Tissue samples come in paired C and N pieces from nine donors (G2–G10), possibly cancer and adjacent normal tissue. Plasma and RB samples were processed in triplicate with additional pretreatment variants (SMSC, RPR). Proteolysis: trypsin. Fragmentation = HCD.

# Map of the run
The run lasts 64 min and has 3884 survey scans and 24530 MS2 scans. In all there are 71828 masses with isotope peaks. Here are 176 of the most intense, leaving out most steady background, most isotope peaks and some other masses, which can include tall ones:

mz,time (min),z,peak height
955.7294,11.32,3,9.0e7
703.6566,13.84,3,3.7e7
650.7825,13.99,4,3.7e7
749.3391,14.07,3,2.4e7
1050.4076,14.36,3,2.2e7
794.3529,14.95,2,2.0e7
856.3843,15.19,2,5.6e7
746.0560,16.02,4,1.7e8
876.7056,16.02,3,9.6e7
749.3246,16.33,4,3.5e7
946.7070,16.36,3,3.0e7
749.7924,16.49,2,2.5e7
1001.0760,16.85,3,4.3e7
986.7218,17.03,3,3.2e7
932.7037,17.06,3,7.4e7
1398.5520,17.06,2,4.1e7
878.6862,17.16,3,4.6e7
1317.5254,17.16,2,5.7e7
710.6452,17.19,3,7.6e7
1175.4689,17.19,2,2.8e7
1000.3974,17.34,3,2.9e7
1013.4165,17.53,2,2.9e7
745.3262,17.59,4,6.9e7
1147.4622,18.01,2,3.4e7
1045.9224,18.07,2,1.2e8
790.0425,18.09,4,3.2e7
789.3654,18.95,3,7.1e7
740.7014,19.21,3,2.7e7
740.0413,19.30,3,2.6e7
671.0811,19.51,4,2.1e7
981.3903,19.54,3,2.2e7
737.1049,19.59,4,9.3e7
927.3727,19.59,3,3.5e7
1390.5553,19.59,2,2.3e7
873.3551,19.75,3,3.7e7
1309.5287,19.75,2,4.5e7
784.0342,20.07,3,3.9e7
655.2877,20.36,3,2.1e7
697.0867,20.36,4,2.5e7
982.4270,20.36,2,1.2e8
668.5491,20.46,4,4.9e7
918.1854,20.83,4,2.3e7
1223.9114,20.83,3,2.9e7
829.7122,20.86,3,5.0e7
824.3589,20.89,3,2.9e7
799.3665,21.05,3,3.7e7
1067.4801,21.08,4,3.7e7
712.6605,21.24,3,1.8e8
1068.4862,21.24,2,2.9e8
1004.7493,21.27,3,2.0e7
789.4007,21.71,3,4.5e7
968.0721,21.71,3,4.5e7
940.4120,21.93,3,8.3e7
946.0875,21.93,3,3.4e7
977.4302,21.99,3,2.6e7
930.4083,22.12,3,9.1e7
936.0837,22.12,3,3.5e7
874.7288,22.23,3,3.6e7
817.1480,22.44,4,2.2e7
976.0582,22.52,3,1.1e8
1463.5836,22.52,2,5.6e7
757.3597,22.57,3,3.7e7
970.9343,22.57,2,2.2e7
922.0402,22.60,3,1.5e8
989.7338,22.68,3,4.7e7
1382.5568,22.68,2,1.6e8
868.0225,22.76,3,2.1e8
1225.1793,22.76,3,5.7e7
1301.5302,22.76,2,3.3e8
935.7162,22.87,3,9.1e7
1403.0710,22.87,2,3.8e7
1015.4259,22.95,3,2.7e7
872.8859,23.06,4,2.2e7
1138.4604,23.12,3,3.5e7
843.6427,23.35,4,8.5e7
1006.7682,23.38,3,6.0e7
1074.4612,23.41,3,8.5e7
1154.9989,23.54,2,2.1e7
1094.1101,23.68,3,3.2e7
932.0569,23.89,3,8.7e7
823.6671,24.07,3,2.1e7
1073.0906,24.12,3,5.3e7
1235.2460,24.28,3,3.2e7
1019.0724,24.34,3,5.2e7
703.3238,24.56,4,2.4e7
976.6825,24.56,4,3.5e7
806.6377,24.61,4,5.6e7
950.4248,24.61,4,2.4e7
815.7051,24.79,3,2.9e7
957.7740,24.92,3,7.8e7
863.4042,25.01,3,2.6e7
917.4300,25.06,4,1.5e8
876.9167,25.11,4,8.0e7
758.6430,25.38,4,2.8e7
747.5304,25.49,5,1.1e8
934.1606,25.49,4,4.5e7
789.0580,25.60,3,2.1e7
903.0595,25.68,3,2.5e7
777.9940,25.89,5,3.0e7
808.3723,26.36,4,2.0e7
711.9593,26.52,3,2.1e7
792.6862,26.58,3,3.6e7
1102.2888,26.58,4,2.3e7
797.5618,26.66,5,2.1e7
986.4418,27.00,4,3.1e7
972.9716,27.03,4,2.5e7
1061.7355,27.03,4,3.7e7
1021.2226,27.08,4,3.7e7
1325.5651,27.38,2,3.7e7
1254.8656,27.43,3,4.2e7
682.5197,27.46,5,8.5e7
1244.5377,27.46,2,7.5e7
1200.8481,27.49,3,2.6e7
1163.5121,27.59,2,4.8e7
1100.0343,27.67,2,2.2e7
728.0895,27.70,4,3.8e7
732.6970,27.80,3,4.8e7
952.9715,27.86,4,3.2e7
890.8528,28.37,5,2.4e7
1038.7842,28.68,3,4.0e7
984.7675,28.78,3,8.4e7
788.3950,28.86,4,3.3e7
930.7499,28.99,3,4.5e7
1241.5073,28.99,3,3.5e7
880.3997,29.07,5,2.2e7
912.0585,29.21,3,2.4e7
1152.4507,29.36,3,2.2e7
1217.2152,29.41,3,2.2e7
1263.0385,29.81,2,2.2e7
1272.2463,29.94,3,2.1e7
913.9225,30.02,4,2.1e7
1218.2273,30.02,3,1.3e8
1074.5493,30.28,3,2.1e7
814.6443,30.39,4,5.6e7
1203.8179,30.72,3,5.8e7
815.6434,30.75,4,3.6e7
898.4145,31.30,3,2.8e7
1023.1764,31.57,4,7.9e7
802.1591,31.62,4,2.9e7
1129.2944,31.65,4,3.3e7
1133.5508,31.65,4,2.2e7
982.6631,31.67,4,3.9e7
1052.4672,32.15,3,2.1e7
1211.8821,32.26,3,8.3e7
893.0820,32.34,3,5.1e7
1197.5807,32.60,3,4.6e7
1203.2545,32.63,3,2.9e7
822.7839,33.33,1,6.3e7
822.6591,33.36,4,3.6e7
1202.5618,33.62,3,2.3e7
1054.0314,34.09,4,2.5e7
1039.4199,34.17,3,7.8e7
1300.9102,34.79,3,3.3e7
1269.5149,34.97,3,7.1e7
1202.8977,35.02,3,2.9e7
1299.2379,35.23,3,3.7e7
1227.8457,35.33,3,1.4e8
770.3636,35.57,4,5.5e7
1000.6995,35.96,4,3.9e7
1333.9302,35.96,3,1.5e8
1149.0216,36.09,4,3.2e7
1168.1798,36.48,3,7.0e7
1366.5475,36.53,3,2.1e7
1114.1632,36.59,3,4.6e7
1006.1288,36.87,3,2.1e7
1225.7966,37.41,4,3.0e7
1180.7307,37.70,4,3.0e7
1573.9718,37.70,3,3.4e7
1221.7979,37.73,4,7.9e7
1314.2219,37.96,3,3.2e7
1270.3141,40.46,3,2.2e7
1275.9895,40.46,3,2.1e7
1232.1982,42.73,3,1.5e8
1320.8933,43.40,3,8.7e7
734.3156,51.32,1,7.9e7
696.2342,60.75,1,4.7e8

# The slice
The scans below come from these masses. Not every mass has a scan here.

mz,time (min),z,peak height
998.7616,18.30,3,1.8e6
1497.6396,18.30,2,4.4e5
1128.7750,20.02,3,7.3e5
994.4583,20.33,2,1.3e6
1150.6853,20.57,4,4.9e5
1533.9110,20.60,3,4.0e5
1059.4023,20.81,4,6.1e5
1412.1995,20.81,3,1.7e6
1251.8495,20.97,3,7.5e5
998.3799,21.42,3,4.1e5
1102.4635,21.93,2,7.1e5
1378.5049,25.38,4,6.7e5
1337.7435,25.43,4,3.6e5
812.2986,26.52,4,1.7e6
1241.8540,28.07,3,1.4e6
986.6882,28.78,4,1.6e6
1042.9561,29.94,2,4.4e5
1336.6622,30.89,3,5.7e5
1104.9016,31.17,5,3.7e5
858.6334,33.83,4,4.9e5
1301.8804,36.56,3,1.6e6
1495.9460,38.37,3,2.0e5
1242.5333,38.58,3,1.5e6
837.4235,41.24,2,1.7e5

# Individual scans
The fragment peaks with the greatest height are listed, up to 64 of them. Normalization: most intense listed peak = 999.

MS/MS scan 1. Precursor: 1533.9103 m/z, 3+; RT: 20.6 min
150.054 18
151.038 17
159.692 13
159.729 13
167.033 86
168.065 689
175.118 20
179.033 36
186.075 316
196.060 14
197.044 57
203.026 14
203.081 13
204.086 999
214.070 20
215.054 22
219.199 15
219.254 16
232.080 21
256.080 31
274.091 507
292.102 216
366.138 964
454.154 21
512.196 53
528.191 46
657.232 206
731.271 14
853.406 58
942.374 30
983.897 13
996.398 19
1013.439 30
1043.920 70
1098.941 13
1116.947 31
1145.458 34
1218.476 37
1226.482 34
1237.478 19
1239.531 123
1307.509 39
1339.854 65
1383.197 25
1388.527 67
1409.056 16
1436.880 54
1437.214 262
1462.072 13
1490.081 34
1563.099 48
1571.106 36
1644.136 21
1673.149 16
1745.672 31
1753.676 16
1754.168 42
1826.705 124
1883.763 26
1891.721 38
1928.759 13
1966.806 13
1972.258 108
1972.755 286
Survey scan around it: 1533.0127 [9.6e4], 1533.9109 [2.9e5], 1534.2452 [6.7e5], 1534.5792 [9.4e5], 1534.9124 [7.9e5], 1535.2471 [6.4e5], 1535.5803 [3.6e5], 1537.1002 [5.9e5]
Best hit: GPN[+2715.9626]C[+57.0215]SEPEC[+57.0215]PGNC[+57.0215]HLR [fairly high]
Interpreted peaks: 168.065 = ox HexNAc-2H2O | 175.118 = y1 | 186.075 = ox HexNAc-H2O | 204.086 = ox HexNAc | 274.091 = ox NeuAc-H2O | 292.102 = ox NeuAc | 366.138 = ox HexHexNAc | 512.196 = ox HexHexNAcFuc | 528.191 = ox Hex2HexNAc | 657.232 = ox HexHexNAcNeuAc | 853.406 = y7 | 942.374 = Y0 2+ | 1013.439 = y8 | 1043.920 = Y1 2+ | 1116.947 = Y1+Fuc 2+ | 1145.458 = Y2 2+ | 1218.476 = Y2+Fuc 2+ | 1226.482 = Y3 2+ | 1239.531 = y10 | 1307.509 = Y4 2+ | 1388.527 = Y5 2+ | 1883.763 = Y0

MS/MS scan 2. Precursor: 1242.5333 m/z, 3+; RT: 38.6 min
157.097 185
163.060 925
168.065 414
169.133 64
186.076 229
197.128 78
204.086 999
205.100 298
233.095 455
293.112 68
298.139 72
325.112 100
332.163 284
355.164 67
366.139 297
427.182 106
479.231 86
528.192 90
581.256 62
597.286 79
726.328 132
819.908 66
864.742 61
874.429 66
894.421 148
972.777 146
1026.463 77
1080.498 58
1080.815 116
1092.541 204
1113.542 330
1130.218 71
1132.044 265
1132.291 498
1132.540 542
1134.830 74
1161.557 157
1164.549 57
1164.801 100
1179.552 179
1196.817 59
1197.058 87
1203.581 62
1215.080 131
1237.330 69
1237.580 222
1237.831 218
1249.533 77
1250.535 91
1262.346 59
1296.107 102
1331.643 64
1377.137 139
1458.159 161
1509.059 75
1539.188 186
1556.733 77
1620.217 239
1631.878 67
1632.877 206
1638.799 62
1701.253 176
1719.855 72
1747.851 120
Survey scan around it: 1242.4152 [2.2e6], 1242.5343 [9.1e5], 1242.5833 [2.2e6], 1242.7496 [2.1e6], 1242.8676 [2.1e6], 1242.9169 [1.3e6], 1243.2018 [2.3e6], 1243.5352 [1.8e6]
Best hit: not identified

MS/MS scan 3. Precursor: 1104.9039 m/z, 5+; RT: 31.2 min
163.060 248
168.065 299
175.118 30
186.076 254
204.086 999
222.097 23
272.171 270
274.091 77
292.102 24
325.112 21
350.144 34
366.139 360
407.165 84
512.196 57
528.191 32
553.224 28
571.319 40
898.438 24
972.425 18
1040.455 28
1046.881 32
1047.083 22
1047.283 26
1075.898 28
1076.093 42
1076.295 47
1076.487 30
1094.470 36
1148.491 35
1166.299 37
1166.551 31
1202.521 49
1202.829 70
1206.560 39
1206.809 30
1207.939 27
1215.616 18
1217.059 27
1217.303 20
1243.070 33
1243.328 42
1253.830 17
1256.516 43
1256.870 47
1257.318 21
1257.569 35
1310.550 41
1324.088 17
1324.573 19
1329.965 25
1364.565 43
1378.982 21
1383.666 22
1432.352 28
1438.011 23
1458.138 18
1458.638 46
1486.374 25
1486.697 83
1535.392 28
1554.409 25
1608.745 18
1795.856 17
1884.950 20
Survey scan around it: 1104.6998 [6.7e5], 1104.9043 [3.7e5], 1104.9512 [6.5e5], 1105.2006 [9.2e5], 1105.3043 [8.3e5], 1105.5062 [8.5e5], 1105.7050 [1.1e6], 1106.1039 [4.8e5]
Best hit: not identified

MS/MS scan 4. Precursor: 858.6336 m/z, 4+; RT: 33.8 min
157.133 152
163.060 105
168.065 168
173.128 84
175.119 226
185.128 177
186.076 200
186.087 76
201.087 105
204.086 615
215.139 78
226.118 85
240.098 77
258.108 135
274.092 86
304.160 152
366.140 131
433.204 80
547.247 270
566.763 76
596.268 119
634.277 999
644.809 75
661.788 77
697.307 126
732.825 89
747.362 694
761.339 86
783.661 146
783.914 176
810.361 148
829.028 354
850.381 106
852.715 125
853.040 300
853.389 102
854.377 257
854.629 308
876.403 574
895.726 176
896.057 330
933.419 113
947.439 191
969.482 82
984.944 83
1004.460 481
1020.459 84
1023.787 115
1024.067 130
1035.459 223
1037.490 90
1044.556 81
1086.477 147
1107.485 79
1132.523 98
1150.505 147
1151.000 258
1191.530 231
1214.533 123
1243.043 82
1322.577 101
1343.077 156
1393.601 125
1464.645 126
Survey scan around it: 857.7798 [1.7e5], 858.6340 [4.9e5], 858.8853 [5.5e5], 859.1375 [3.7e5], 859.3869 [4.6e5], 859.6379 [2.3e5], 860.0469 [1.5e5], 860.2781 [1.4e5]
Best hit: LAEQAERYDDMAAC[+57.0215]MKSVTEQGAELSNEER [high]
Interpreted peaks: 157.133 = a2 | 175.119 = y1 | 185.128 = b2 | 186.087 = QG internal | 201.087 = AE internal | 240.098 = EQ-H2O internal | 258.108 = EQ internal | 304.160 = y2 | 433.204 = y3 | 547.247 = y4 | 566.763 = y10 2+ | 596.268 = b10 2+ | 634.277 = y5 | 661.788 = b11 2+ | 697.307 = b12 2+ | 732.825 = b13 2+ | 747.362 = y6 | 829.028 = b22 3+ | 852.715 = b23 3+ | 854.377 = parent-NH3 4+ | 854.629 = parent-NH3 4+ isotope | 876.403 = y7 | 895.726 = b24 3+ | 896.057 = b24 3+ isotope | 933.419 = b25 3+ | 947.439 = y8 | 1004.460 = y9 | 1035.459 = b18 2+ | 1086.477 = b29 3+ | 1132.523 = y10 | 1150.505 = b20 2+ | 1151.000 = b20 2+ isotope | 1191.530 = b10 | 1214.533 = b21 2+ | 1243.043 = b22 2+ | 1322.577 = b11 | 1343.077 = b24 2+ | 1393.601 = b12 | 1464.645 = b13

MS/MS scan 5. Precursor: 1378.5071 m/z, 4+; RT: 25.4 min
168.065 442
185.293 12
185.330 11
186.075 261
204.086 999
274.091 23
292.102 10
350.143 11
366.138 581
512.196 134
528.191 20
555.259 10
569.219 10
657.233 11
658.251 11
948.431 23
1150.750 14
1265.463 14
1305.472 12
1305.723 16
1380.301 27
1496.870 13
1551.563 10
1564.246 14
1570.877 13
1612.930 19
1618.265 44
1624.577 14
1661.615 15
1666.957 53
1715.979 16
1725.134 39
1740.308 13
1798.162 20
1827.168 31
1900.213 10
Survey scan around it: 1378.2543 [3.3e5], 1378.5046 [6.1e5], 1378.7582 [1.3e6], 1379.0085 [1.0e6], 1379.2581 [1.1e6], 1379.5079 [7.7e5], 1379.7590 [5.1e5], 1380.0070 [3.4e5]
Best hit: unassigned

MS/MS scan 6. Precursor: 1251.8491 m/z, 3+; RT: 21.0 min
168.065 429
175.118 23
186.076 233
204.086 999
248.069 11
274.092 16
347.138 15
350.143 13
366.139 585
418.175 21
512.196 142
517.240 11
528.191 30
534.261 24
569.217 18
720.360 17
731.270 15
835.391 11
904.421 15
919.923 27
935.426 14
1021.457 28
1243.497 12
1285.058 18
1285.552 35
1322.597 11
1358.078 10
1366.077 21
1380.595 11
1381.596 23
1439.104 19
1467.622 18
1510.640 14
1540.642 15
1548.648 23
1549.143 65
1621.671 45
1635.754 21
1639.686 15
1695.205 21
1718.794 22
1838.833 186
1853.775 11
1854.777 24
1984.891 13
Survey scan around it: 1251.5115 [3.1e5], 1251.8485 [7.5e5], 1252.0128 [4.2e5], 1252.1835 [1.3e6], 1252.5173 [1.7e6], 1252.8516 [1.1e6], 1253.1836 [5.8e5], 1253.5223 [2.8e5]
Best hit: SC[+57.0215]VAVTSAQPQNMSR with an N-glycan of about 2118 Da, composition not settled [fairly high]
Interpreted peaks: 168.065 = ox HexNAc-2H2O | 175.118 = y1 | 186.076 = ox HexNAc-H2O | 204.086 = ox HexNAc | 248.069 = b2 | 347.138 = b3 | 366.139 = ox HexHexNAc | 418.175 = b4 | 512.196 = ox HexHexNAcFuc | 517.240 = b5 | 528.191 = ox Hex2HexNAc | 904.421 = b9 | 919.923 = Y1 2+ | 1021.457 = Y2 2+ | 1635.754 = Y0 | 1838.833 = Y1 | 1984.891 = Y1+Fuc

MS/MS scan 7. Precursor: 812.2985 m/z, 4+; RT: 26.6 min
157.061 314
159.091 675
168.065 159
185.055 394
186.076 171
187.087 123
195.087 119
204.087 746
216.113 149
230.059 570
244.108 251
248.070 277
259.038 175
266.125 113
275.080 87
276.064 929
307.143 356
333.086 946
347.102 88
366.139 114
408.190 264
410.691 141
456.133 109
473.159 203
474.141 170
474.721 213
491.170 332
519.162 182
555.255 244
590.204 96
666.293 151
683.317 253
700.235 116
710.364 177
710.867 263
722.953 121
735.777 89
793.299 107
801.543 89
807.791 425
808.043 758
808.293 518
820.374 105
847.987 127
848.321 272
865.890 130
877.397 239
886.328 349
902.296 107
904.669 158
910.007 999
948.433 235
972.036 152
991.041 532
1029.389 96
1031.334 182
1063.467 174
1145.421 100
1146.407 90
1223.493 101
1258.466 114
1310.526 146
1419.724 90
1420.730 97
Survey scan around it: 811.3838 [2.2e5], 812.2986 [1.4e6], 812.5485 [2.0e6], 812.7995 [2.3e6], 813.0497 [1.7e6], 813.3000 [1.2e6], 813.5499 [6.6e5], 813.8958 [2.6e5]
Best hit: C[+57.0215]DGWADC[+57.0215]TDHSDELNC[+57.0215]SC[+57.0215]DAGHQFTC[+57.0215]K [high]
Interpreted peaks: 159.091 = immonium W | 195.087 = GH internal | 216.113 = GW-CO internal | 244.108 = GW internal | 248.070 = a2 | 266.125 = HQ internal | 275.080 = NC[+57.0215] internal | 276.064 = b2 | 307.143 = y2 | 333.086 = b3 | 347.102 = ADC[+57.0215] internal | 408.190 = y3 | 410.691 = y6 2+ | 474.721 = y8 2+ | 491.170 = a4 | 519.162 = b4 | 555.255 = y4 | 590.204 = b5 | 666.293 = y5-NH3 | 683.317 = y5 | 735.777 = y12 2+ | 807.791 = parent-H2O 4+ | 808.043 = parent-NH3 4+ | 808.293 = parent-NH3 4+ isotope | 820.374 = y6 | 847.987 = y21 3+ | 848.321 = y21 3+ isotope | 877.397 = y7 | 886.328 = y22 3+ | 910.007 = y23 3+ | 948.433 = y8 | 972.036 = y24 3+ | 991.041 = y25 3+ | 1029.389 = y26 3+ | 1063.467 = y9 | 1223.493 = y10 | 1310.526 = y11

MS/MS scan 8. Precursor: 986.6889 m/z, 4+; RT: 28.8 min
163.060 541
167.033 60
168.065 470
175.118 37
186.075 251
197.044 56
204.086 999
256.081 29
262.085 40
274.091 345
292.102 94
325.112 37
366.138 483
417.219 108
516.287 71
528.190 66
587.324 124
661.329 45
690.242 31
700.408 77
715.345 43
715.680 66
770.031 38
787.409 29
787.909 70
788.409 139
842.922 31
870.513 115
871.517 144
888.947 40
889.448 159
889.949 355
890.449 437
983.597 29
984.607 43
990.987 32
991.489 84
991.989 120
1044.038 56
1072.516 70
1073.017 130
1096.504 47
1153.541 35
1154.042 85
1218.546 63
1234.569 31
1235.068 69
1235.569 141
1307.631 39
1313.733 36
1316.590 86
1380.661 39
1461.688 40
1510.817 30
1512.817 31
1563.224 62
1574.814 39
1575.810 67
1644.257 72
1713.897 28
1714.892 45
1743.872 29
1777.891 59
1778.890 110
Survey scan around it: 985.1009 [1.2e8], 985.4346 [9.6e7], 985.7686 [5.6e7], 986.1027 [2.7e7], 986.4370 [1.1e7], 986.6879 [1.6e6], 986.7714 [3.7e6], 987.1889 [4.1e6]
Best hit: no confident match

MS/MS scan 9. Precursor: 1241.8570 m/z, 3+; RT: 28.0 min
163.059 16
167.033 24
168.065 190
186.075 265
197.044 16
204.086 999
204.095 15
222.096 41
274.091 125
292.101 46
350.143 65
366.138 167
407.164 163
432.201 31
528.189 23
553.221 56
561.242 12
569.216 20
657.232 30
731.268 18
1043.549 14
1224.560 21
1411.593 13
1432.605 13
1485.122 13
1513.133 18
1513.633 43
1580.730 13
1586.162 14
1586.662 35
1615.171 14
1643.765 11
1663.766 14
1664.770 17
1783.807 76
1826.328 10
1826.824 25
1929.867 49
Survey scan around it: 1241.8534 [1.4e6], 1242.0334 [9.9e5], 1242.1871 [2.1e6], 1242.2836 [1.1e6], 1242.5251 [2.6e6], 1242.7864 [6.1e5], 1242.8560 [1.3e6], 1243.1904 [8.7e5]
Best hit: unassigned

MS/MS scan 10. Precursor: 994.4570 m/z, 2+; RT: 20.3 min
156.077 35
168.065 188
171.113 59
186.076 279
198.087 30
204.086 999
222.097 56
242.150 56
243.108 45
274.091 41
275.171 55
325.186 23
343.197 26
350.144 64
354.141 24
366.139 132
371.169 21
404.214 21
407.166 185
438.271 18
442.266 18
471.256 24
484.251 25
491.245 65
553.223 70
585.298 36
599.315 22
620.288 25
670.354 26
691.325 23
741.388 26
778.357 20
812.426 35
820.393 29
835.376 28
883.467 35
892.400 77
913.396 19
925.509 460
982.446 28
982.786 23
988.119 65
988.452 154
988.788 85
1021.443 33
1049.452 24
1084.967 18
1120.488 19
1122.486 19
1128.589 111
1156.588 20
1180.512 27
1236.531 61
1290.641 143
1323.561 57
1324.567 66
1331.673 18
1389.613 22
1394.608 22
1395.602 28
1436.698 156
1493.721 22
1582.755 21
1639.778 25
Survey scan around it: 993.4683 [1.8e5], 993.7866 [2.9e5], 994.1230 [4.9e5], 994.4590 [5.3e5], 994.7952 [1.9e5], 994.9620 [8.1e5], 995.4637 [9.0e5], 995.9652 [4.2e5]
Best hit: AVAVTLQSH plus O-linked sugar of composition HexNAc3Hex1NeuAc1 (+1062.386 Da), site not determined [fairly high]
Interpreted peaks: 156.077 = y1 | 168.065 = ox HexNAc-2H2O | 171.113 = b2 | 186.076 = ox HexNAc-H2O | 204.086 = ox HexNAc | 242.150 = b3 | 243.108 = y2 | 274.091 = ox NeuAc-H2O | 325.186 = TLQ-H2O internal | 343.197 = TLQ internal | 354.141 = y3-NH3 | 366.139 = ox HexHexNAc | 371.169 = y3 | 442.266 = b5 | 484.251 = y4 | 585.298 = y5 | 925.509 = Y0 | 1128.589 = Y1

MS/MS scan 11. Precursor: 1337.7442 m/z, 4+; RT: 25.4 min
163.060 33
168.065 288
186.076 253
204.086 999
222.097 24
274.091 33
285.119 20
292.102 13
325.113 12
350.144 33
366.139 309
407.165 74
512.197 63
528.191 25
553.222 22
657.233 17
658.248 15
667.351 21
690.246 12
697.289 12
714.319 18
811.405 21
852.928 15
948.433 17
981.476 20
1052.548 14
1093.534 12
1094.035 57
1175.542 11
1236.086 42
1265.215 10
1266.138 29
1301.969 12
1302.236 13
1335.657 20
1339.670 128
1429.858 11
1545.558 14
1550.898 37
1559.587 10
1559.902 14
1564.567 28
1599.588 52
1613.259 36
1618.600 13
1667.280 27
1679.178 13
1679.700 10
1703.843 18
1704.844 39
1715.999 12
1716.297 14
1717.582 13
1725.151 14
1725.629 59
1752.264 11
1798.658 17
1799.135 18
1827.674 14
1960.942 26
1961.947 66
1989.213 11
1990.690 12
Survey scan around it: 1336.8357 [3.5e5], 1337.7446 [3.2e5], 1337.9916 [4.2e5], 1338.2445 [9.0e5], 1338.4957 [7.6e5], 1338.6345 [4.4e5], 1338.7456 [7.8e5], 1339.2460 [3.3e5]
Best hit: no reliable match

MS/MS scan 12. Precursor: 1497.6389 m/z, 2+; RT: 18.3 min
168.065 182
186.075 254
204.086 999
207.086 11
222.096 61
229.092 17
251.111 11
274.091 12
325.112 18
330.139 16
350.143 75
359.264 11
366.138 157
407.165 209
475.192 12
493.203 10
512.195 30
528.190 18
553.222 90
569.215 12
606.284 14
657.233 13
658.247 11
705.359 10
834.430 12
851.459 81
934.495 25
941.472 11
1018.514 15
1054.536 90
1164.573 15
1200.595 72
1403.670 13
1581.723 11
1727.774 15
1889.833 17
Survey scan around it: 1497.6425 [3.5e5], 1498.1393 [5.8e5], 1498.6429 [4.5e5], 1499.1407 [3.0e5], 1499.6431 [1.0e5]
Best hit: NNTYLVK, glycosylated (about 2143 Da of glycan, composition uncertain) [fairly high]
Interpreted peaks: 168.065 = ox HexNAc-2H2O | 186.075 = ox HexNAc-H2O | 204.086 = ox HexNAc | 229.092 = b2 | 330.139 = b3 | 359.264 = y3 | 366.138 = ox HexHexNAc | 475.192 = b4-H2O | 493.203 = b4 | 512.195 = ox HexHexNAcFuc | 528.190 = ox Hex2HexNAc | 606.284 = b5 | 705.359 = b6 | 851.459 = Y0 | 1054.536 = Y1 | 1200.595 = Y1+Fuc | 1403.670 = Y2+Fuc | 1581.723 = Y4

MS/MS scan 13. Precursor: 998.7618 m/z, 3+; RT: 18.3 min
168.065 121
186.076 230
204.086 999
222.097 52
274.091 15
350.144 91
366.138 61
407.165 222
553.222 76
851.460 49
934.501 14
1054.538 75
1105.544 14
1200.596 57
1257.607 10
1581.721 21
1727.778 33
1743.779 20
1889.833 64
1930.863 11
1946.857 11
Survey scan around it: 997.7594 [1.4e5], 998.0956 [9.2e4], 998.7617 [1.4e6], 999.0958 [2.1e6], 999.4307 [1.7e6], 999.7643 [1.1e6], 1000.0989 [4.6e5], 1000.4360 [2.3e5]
Best hit: no confident match

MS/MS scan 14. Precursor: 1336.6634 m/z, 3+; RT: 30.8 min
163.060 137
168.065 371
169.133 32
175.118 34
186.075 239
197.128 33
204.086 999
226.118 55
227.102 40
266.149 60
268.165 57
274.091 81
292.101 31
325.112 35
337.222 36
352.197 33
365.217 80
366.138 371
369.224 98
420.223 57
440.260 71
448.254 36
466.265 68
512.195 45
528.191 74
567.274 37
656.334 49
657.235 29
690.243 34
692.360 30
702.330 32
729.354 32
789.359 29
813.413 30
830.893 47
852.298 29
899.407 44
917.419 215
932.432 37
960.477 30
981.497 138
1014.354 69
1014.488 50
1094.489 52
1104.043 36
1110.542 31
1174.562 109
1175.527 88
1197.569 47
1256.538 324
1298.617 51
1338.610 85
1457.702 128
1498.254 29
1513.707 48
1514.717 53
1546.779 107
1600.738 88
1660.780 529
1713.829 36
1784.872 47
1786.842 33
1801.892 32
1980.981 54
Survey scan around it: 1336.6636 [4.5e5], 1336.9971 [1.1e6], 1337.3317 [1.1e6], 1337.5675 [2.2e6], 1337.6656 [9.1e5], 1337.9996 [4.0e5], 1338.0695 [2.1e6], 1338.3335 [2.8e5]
Best hit: GGPQPQHSQPPPQPPAVTPEPVALSSQTSEPVESEAPPR [fairly high]
Interpreted peaks: 175.118 = y1 | 266.149 = PPA internal | 268.165 = PAV internal | 352.197 = y3-NH3 | 365.217 = PPAV internal | 369.224 = y3 | 420.223 = QPPP internal | 440.260 = y4 | 466.265 = PPAVT internal | 656.334 = y6 | 702.330 = b7 | 789.359 = b8 | 899.407 = b9-H2O | 917.419 = b9 | 981.497 = y9 | 1094.489 = b11-NH3 | 1104.043 = y21 2+ | 1110.542 = y10 | 1197.569 = y11 | 1298.617 = y12 | 1513.707 = y14 | 1514.717 = y14 isotope | 1600.738 = y15 | 1713.829 = y16 | 1784.872 = y17 | 1801.892 = b18 | 1980.981 = y19

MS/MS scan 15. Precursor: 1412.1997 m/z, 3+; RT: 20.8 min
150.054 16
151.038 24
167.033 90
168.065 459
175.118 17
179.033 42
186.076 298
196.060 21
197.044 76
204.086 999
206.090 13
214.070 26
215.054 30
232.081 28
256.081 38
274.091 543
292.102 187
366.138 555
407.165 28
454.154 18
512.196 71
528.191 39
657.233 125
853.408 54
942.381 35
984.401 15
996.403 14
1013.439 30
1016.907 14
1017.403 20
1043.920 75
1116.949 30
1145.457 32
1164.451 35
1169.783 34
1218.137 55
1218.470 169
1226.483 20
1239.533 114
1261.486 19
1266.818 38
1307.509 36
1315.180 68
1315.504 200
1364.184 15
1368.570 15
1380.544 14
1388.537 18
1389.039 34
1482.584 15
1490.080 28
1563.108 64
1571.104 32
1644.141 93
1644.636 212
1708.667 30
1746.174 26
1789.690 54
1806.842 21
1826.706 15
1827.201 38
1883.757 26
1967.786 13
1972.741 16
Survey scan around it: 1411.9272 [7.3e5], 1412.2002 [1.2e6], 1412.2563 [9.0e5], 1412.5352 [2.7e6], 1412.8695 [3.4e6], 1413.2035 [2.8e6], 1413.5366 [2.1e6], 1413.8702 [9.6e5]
Best hit: GPN[+2350.8304]C[+57.0215]SEPEC[+57.0215]PGNC[+57.0215]HLR [fairly high]
Interpreted peaks: 168.065 = ox HexNAc-2H2O | 175.118 = y1 | 186.076 = ox HexNAc-H2O | 204.086 = ox HexNAc | 274.091 = ox NeuAc-H2O | 292.102 = ox NeuAc | 366.138 = ox HexHexNAc | 512.196 = ox HexHexNAcFuc | 528.191 = ox Hex2HexNAc | 657.233 = ox HexHexNAcNeuAc | 853.408 = y7 | 942.381 = Y0 2+ | 996.403 = y8-NH3 | 1013.439 = y8 | 1043.920 = Y1 2+ | 1116.949 = Y1+Fuc 2+ | 1145.457 = Y2 2+ | 1226.483 = Y3 2+ | 1239.533 = y10 | 1307.509 = Y4 2+ | 1368.570 = y11 | 1388.537 = Y5 2+ | 1389.039 = Y5 2+ isotope | 1883.757 = Y0

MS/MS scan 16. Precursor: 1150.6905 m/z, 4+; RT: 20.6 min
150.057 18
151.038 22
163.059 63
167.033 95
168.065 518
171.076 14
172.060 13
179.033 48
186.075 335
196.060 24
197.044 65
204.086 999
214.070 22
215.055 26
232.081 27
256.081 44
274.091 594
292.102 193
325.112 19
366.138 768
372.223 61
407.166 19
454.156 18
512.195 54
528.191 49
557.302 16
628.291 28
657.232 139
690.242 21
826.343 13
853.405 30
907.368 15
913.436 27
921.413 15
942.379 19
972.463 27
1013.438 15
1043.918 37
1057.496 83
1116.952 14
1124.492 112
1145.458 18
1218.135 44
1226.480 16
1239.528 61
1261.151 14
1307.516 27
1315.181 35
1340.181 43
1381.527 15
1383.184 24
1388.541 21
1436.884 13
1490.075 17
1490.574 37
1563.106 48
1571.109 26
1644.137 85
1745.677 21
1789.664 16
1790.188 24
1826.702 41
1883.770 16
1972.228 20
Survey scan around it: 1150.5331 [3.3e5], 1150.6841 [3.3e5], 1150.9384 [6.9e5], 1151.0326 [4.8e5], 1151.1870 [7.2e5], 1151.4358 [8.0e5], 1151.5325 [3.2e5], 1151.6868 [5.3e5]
Best hit: GPN[+2715.9626]C[+57.0215]SEPEC[+57.0215]PGNC[+57.0215]HLR [fairly high]
Interpreted peaks: 168.065 = ox HexNAc-2H2O | 186.075 = ox HexNAc-H2O | 204.086 = ox HexNAc | 274.091 = ox NeuAc-H2O | 292.102 = ox NeuAc | 366.138 = ox HexHexNAc | 512.195 = ox HexHexNAcFuc | 528.191 = ox Hex2HexNAc | 657.232 = ox HexHexNAcNeuAc | 853.405 = y7 | 942.379 = Y0 2+ | 1013.438 = y8 | 1043.918 = Y1 2+ | 1116.952 = Y1+Fuc 2+ | 1124.492 = y9-H2O | 1145.458 = Y2 2+ | 1226.480 = Y3 2+ | 1239.528 = y10 | 1307.516 = Y4 2+ | 1388.541 = Y5 2+ | 1826.702 = y15 | 1883.770 = Y0

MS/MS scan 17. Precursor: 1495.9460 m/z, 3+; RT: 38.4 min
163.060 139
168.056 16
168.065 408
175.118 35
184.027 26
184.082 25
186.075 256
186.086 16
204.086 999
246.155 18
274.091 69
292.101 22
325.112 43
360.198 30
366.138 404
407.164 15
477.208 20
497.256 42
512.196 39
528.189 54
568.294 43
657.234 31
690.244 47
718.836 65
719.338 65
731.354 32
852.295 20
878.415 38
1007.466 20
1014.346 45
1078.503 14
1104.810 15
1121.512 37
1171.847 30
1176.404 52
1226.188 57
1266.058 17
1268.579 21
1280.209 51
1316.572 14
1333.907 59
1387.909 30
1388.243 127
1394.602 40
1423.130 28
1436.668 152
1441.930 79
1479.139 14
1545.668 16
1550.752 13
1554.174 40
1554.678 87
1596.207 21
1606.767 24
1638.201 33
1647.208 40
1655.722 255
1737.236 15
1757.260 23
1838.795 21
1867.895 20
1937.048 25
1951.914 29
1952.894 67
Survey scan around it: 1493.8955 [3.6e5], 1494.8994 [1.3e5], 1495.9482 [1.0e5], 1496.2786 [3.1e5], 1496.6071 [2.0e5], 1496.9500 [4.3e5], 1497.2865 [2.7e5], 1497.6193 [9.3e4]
Best hit: YANQTC[+57.0215]GLC[+57.0215]GDFNGLPAFNEFYAHNAR with an N-glycan of about 1378 Da, composition not settled [fairly high]
Interpreted peaks: 168.065 = ox HexNAc-2H2O | 175.118 = y1 | 186.075 = ox HexNAc-H2O | 186.086 = AN internal | 204.086 = ox HexNAc | 246.155 = y2 | 360.198 = y3 | 366.138 = ox HexHexNAc | 477.208 = b4 | 497.256 = y4 | 528.189 = ox Hex2HexNAc | 568.294 = y5 | 718.836 = y12 2+ | 719.338 = y12 2+ isotope | 731.354 = y6 | 878.415 = y7 | 1007.466 = y8 | 1121.512 = y9 | 1171.847 = Y2 3+ | 1268.579 = y10 | 1436.668 = y12 | 1554.174 = Y0 2+ | 1554.678 = Y0 2+ isotope | 1606.767 = y14 | 1655.722 = Y1 2+ | 1757.260 = Y2 2+ | 1867.895 = y16

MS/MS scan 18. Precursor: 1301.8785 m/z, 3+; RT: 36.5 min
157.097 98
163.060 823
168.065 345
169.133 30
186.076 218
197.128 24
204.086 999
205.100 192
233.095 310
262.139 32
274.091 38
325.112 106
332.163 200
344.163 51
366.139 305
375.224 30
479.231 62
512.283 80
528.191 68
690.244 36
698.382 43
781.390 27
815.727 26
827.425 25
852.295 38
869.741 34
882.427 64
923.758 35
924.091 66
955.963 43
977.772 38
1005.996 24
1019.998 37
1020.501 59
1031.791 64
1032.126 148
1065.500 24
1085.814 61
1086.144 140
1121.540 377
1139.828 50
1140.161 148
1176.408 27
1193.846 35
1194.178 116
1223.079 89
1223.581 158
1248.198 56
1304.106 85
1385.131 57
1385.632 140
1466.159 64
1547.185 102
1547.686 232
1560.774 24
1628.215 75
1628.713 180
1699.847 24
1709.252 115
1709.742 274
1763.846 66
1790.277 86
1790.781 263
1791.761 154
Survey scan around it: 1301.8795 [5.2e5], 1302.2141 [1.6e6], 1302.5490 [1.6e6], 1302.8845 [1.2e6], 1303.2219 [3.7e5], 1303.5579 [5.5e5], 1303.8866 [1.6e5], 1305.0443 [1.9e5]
Best hit: TMVFPVM[+15.9949]YLNESVHIDK, glycosylated (about 1865 Da of glycan, composition uncertain) [fairly high]
Interpreted peaks: 168.065 = ox HexNAc-2H2O | 169.133 = PV-CO internal | 186.076 = ox HexNAc-H2O | 197.128 = PV internal | 204.086 = ox HexNAc | 205.100 = a2 | 233.095 = b2 | 262.139 = y2 | 332.163 = b3 | 344.163 = PVM[+15.9949] internal | 366.139 = ox HexHexNAc | 375.224 = y3 | 479.231 = b4 | 512.283 = y4 | 528.191 = ox Hex2HexNAc | 698.382 = y6 | 815.727 = Y2 3+ | 827.425 = y7 | 869.741 = Y3 3+ | 923.758 = Y4 3+ | 924.091 = Y4 3+ isotope | 977.772 = Y5 3+ | 1019.998 = Y0 2+ | 1020.501 = Y0 2+ isotope | 1121.540 = Y1 2+ | 1223.079 = Y2 2+ | 1223.581 = Y2 2+ isotope | 1304.106 = Y3 2+ | 1385.131 = Y4 2+ | 1385.632 = Y4 2+ isotope | 1466.159 = Y5 2+ | 1560.774 = y13

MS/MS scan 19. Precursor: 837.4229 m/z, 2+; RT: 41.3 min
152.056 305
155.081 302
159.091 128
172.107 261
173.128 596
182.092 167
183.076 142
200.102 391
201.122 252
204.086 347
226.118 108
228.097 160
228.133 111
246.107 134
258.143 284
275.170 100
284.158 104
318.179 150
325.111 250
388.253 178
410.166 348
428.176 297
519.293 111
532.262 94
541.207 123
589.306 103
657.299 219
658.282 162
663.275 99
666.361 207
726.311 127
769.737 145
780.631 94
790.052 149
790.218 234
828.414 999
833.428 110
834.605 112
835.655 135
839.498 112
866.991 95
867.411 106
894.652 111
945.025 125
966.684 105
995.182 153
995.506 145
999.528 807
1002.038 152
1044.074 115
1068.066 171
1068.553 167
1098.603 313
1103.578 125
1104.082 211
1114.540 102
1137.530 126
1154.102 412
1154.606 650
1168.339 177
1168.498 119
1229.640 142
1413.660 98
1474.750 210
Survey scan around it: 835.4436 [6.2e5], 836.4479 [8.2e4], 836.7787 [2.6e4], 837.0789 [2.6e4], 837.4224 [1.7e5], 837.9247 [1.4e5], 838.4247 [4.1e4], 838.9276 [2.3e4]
Best hit: QASGTMVYGLFMLQK [high]
Interpreted peaks: 172.107 = a2 | 182.092 = b2-H2O | 183.076 = b2-NH3 | 200.102 = b2 | 228.097 = SGT-H2O internal | 246.107 = SGT internal | 258.143 = y2-NH3 | 275.170 = y2 | 318.179 = GLF internal | 388.253 = y3 | 428.176 = b5-NH3 | 519.293 = y4 | 657.299 = b7-H2O | 658.282 = b7-NH3 | 666.361 = y5 | 828.414 = parent-H2O 2+ | 999.528 = y8 | 1098.603 = y9 | 1137.530 = b11-H2O | 1229.640 = y10

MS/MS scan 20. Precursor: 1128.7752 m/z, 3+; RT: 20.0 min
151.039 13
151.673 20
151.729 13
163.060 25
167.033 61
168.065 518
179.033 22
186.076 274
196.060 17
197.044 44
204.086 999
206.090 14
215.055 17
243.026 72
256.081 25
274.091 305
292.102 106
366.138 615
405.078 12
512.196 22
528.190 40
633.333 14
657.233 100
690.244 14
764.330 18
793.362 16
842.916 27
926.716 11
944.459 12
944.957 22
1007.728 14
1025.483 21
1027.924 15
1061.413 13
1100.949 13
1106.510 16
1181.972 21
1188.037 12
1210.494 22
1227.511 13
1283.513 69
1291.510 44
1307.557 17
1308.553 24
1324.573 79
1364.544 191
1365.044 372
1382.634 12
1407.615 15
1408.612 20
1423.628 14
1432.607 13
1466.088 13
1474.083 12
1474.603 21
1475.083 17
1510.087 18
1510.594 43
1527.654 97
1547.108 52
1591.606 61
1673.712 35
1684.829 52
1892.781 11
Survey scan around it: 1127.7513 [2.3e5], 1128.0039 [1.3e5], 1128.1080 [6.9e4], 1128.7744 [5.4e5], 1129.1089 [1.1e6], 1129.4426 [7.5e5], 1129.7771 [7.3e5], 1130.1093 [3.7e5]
Best hit: no reliable match

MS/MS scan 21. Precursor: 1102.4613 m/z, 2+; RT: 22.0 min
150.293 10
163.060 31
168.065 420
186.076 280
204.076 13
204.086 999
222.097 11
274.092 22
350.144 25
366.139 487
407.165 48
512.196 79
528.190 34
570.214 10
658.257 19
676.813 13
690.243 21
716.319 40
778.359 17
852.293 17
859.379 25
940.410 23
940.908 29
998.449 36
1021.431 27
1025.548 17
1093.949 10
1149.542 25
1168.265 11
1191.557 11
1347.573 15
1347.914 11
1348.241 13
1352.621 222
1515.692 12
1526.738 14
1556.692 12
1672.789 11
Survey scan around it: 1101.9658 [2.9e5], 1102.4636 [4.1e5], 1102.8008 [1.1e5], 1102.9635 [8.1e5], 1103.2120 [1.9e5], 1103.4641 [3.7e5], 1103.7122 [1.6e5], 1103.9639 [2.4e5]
Best hit: unidentified

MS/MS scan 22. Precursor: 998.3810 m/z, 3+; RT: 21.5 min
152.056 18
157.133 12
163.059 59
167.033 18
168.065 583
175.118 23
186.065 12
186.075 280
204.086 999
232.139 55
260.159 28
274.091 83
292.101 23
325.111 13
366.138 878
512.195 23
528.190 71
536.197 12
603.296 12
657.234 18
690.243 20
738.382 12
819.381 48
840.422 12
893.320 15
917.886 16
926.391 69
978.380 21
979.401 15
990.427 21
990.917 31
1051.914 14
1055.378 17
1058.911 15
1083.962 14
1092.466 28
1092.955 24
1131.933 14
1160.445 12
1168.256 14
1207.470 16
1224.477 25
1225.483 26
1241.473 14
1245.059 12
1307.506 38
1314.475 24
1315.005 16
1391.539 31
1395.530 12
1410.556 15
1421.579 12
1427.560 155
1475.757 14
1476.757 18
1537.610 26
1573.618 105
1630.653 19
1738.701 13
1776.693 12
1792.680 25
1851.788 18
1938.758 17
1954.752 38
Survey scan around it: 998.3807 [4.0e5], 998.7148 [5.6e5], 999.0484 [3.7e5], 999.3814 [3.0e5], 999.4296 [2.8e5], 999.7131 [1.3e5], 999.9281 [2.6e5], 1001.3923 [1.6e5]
Best hit: NMSAC[+57.0215]WQDGR with an N-glycan of about 1769 Da, composition not settled [fairly high]
Interpreted peaks: 168.065 = ox HexNAc-2H2O | 175.118 = y1 | 186.075 = ox HexNAc-H2O | 204.086 = ox HexNAc | 232.139 = y2 | 366.138 = ox HexHexNAc | 512.195 = ox HexHexNAcFuc | 528.190 = ox Hex2HexNAc | 979.401 = y8 | 1058.911 = Y5 2+ | 1224.477 = Y0 | 1225.483 = Y0 isotope | 1427.560 = Y1 | 1573.618 = Y1+Fuc | 1630.653 = Y2 | 1776.693 = Y2+Fuc | 1792.680 = Y3 | 1954.752 = Y4

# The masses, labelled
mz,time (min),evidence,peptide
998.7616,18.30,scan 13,unknown
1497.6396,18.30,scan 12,NNTYLVK carrying about 2143 Da of N-glycan of unsettled composition
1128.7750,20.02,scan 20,unknown
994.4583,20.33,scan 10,AVAVTLQSH + O-linked sugar of composition HexNAc3Hex1NeuAc1 (+1062.386 Da) (site open)
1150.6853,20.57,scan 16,GPN[+2715.9626]C[+57.0215]SEPEC[+57.0215]PGNC[+57.0215]HLR
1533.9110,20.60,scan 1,GPN[+2715.9626]C[+57.0215]SEPEC[+57.0215]PGNC[+57.0215]HLR
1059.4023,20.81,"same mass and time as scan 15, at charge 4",GPN[+2350.8304]C[+57.0215]SEPEC[+57.0215]PGNC[+57.0215]HLR
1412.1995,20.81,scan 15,GPN[+2350.8304]C[+57.0215]SEPEC[+57.0215]PGNC[+57.0215]HLR
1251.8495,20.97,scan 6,SC[+57.0215]VAVTSAQPQNMSR carrying about 2118 Da of N-glycan of unsettled composition
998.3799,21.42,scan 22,NMSAC[+57.0215]WQDGR plus an N-glycan near 1769 Da; its composition is open
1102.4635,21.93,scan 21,unknown
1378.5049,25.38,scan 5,unknown
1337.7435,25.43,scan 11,unknown
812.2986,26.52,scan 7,C[+57.0215]DGWADC[+57.0215]TDHSDELNC[+57.0215]SC[+57.0215]DAGHQFTC[+57.0215]K
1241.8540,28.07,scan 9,unknown
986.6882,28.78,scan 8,unknown
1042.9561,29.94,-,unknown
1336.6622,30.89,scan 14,GGPQPQHSQPPPQPPAVTPEPVALSSQTSEPVESEAPPR
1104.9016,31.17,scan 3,unknown
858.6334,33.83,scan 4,LAEQAERYDDMAAC[+57.0215]MKSVTEQGAELSNEER
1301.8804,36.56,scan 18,TMVFPVM[+15.9949]YLNESVHIDK carrying about 1865 Da of N-glycan of unsettled composition
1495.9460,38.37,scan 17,"YANQTC[+57.0215]GLC[+57.0215]GDFNGLPAFNEFYAHNAR with an N-glycan of about 1378 Da, composition not settled"
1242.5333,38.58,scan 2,unknown
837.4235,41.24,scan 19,QASGTMVYGLFMLQK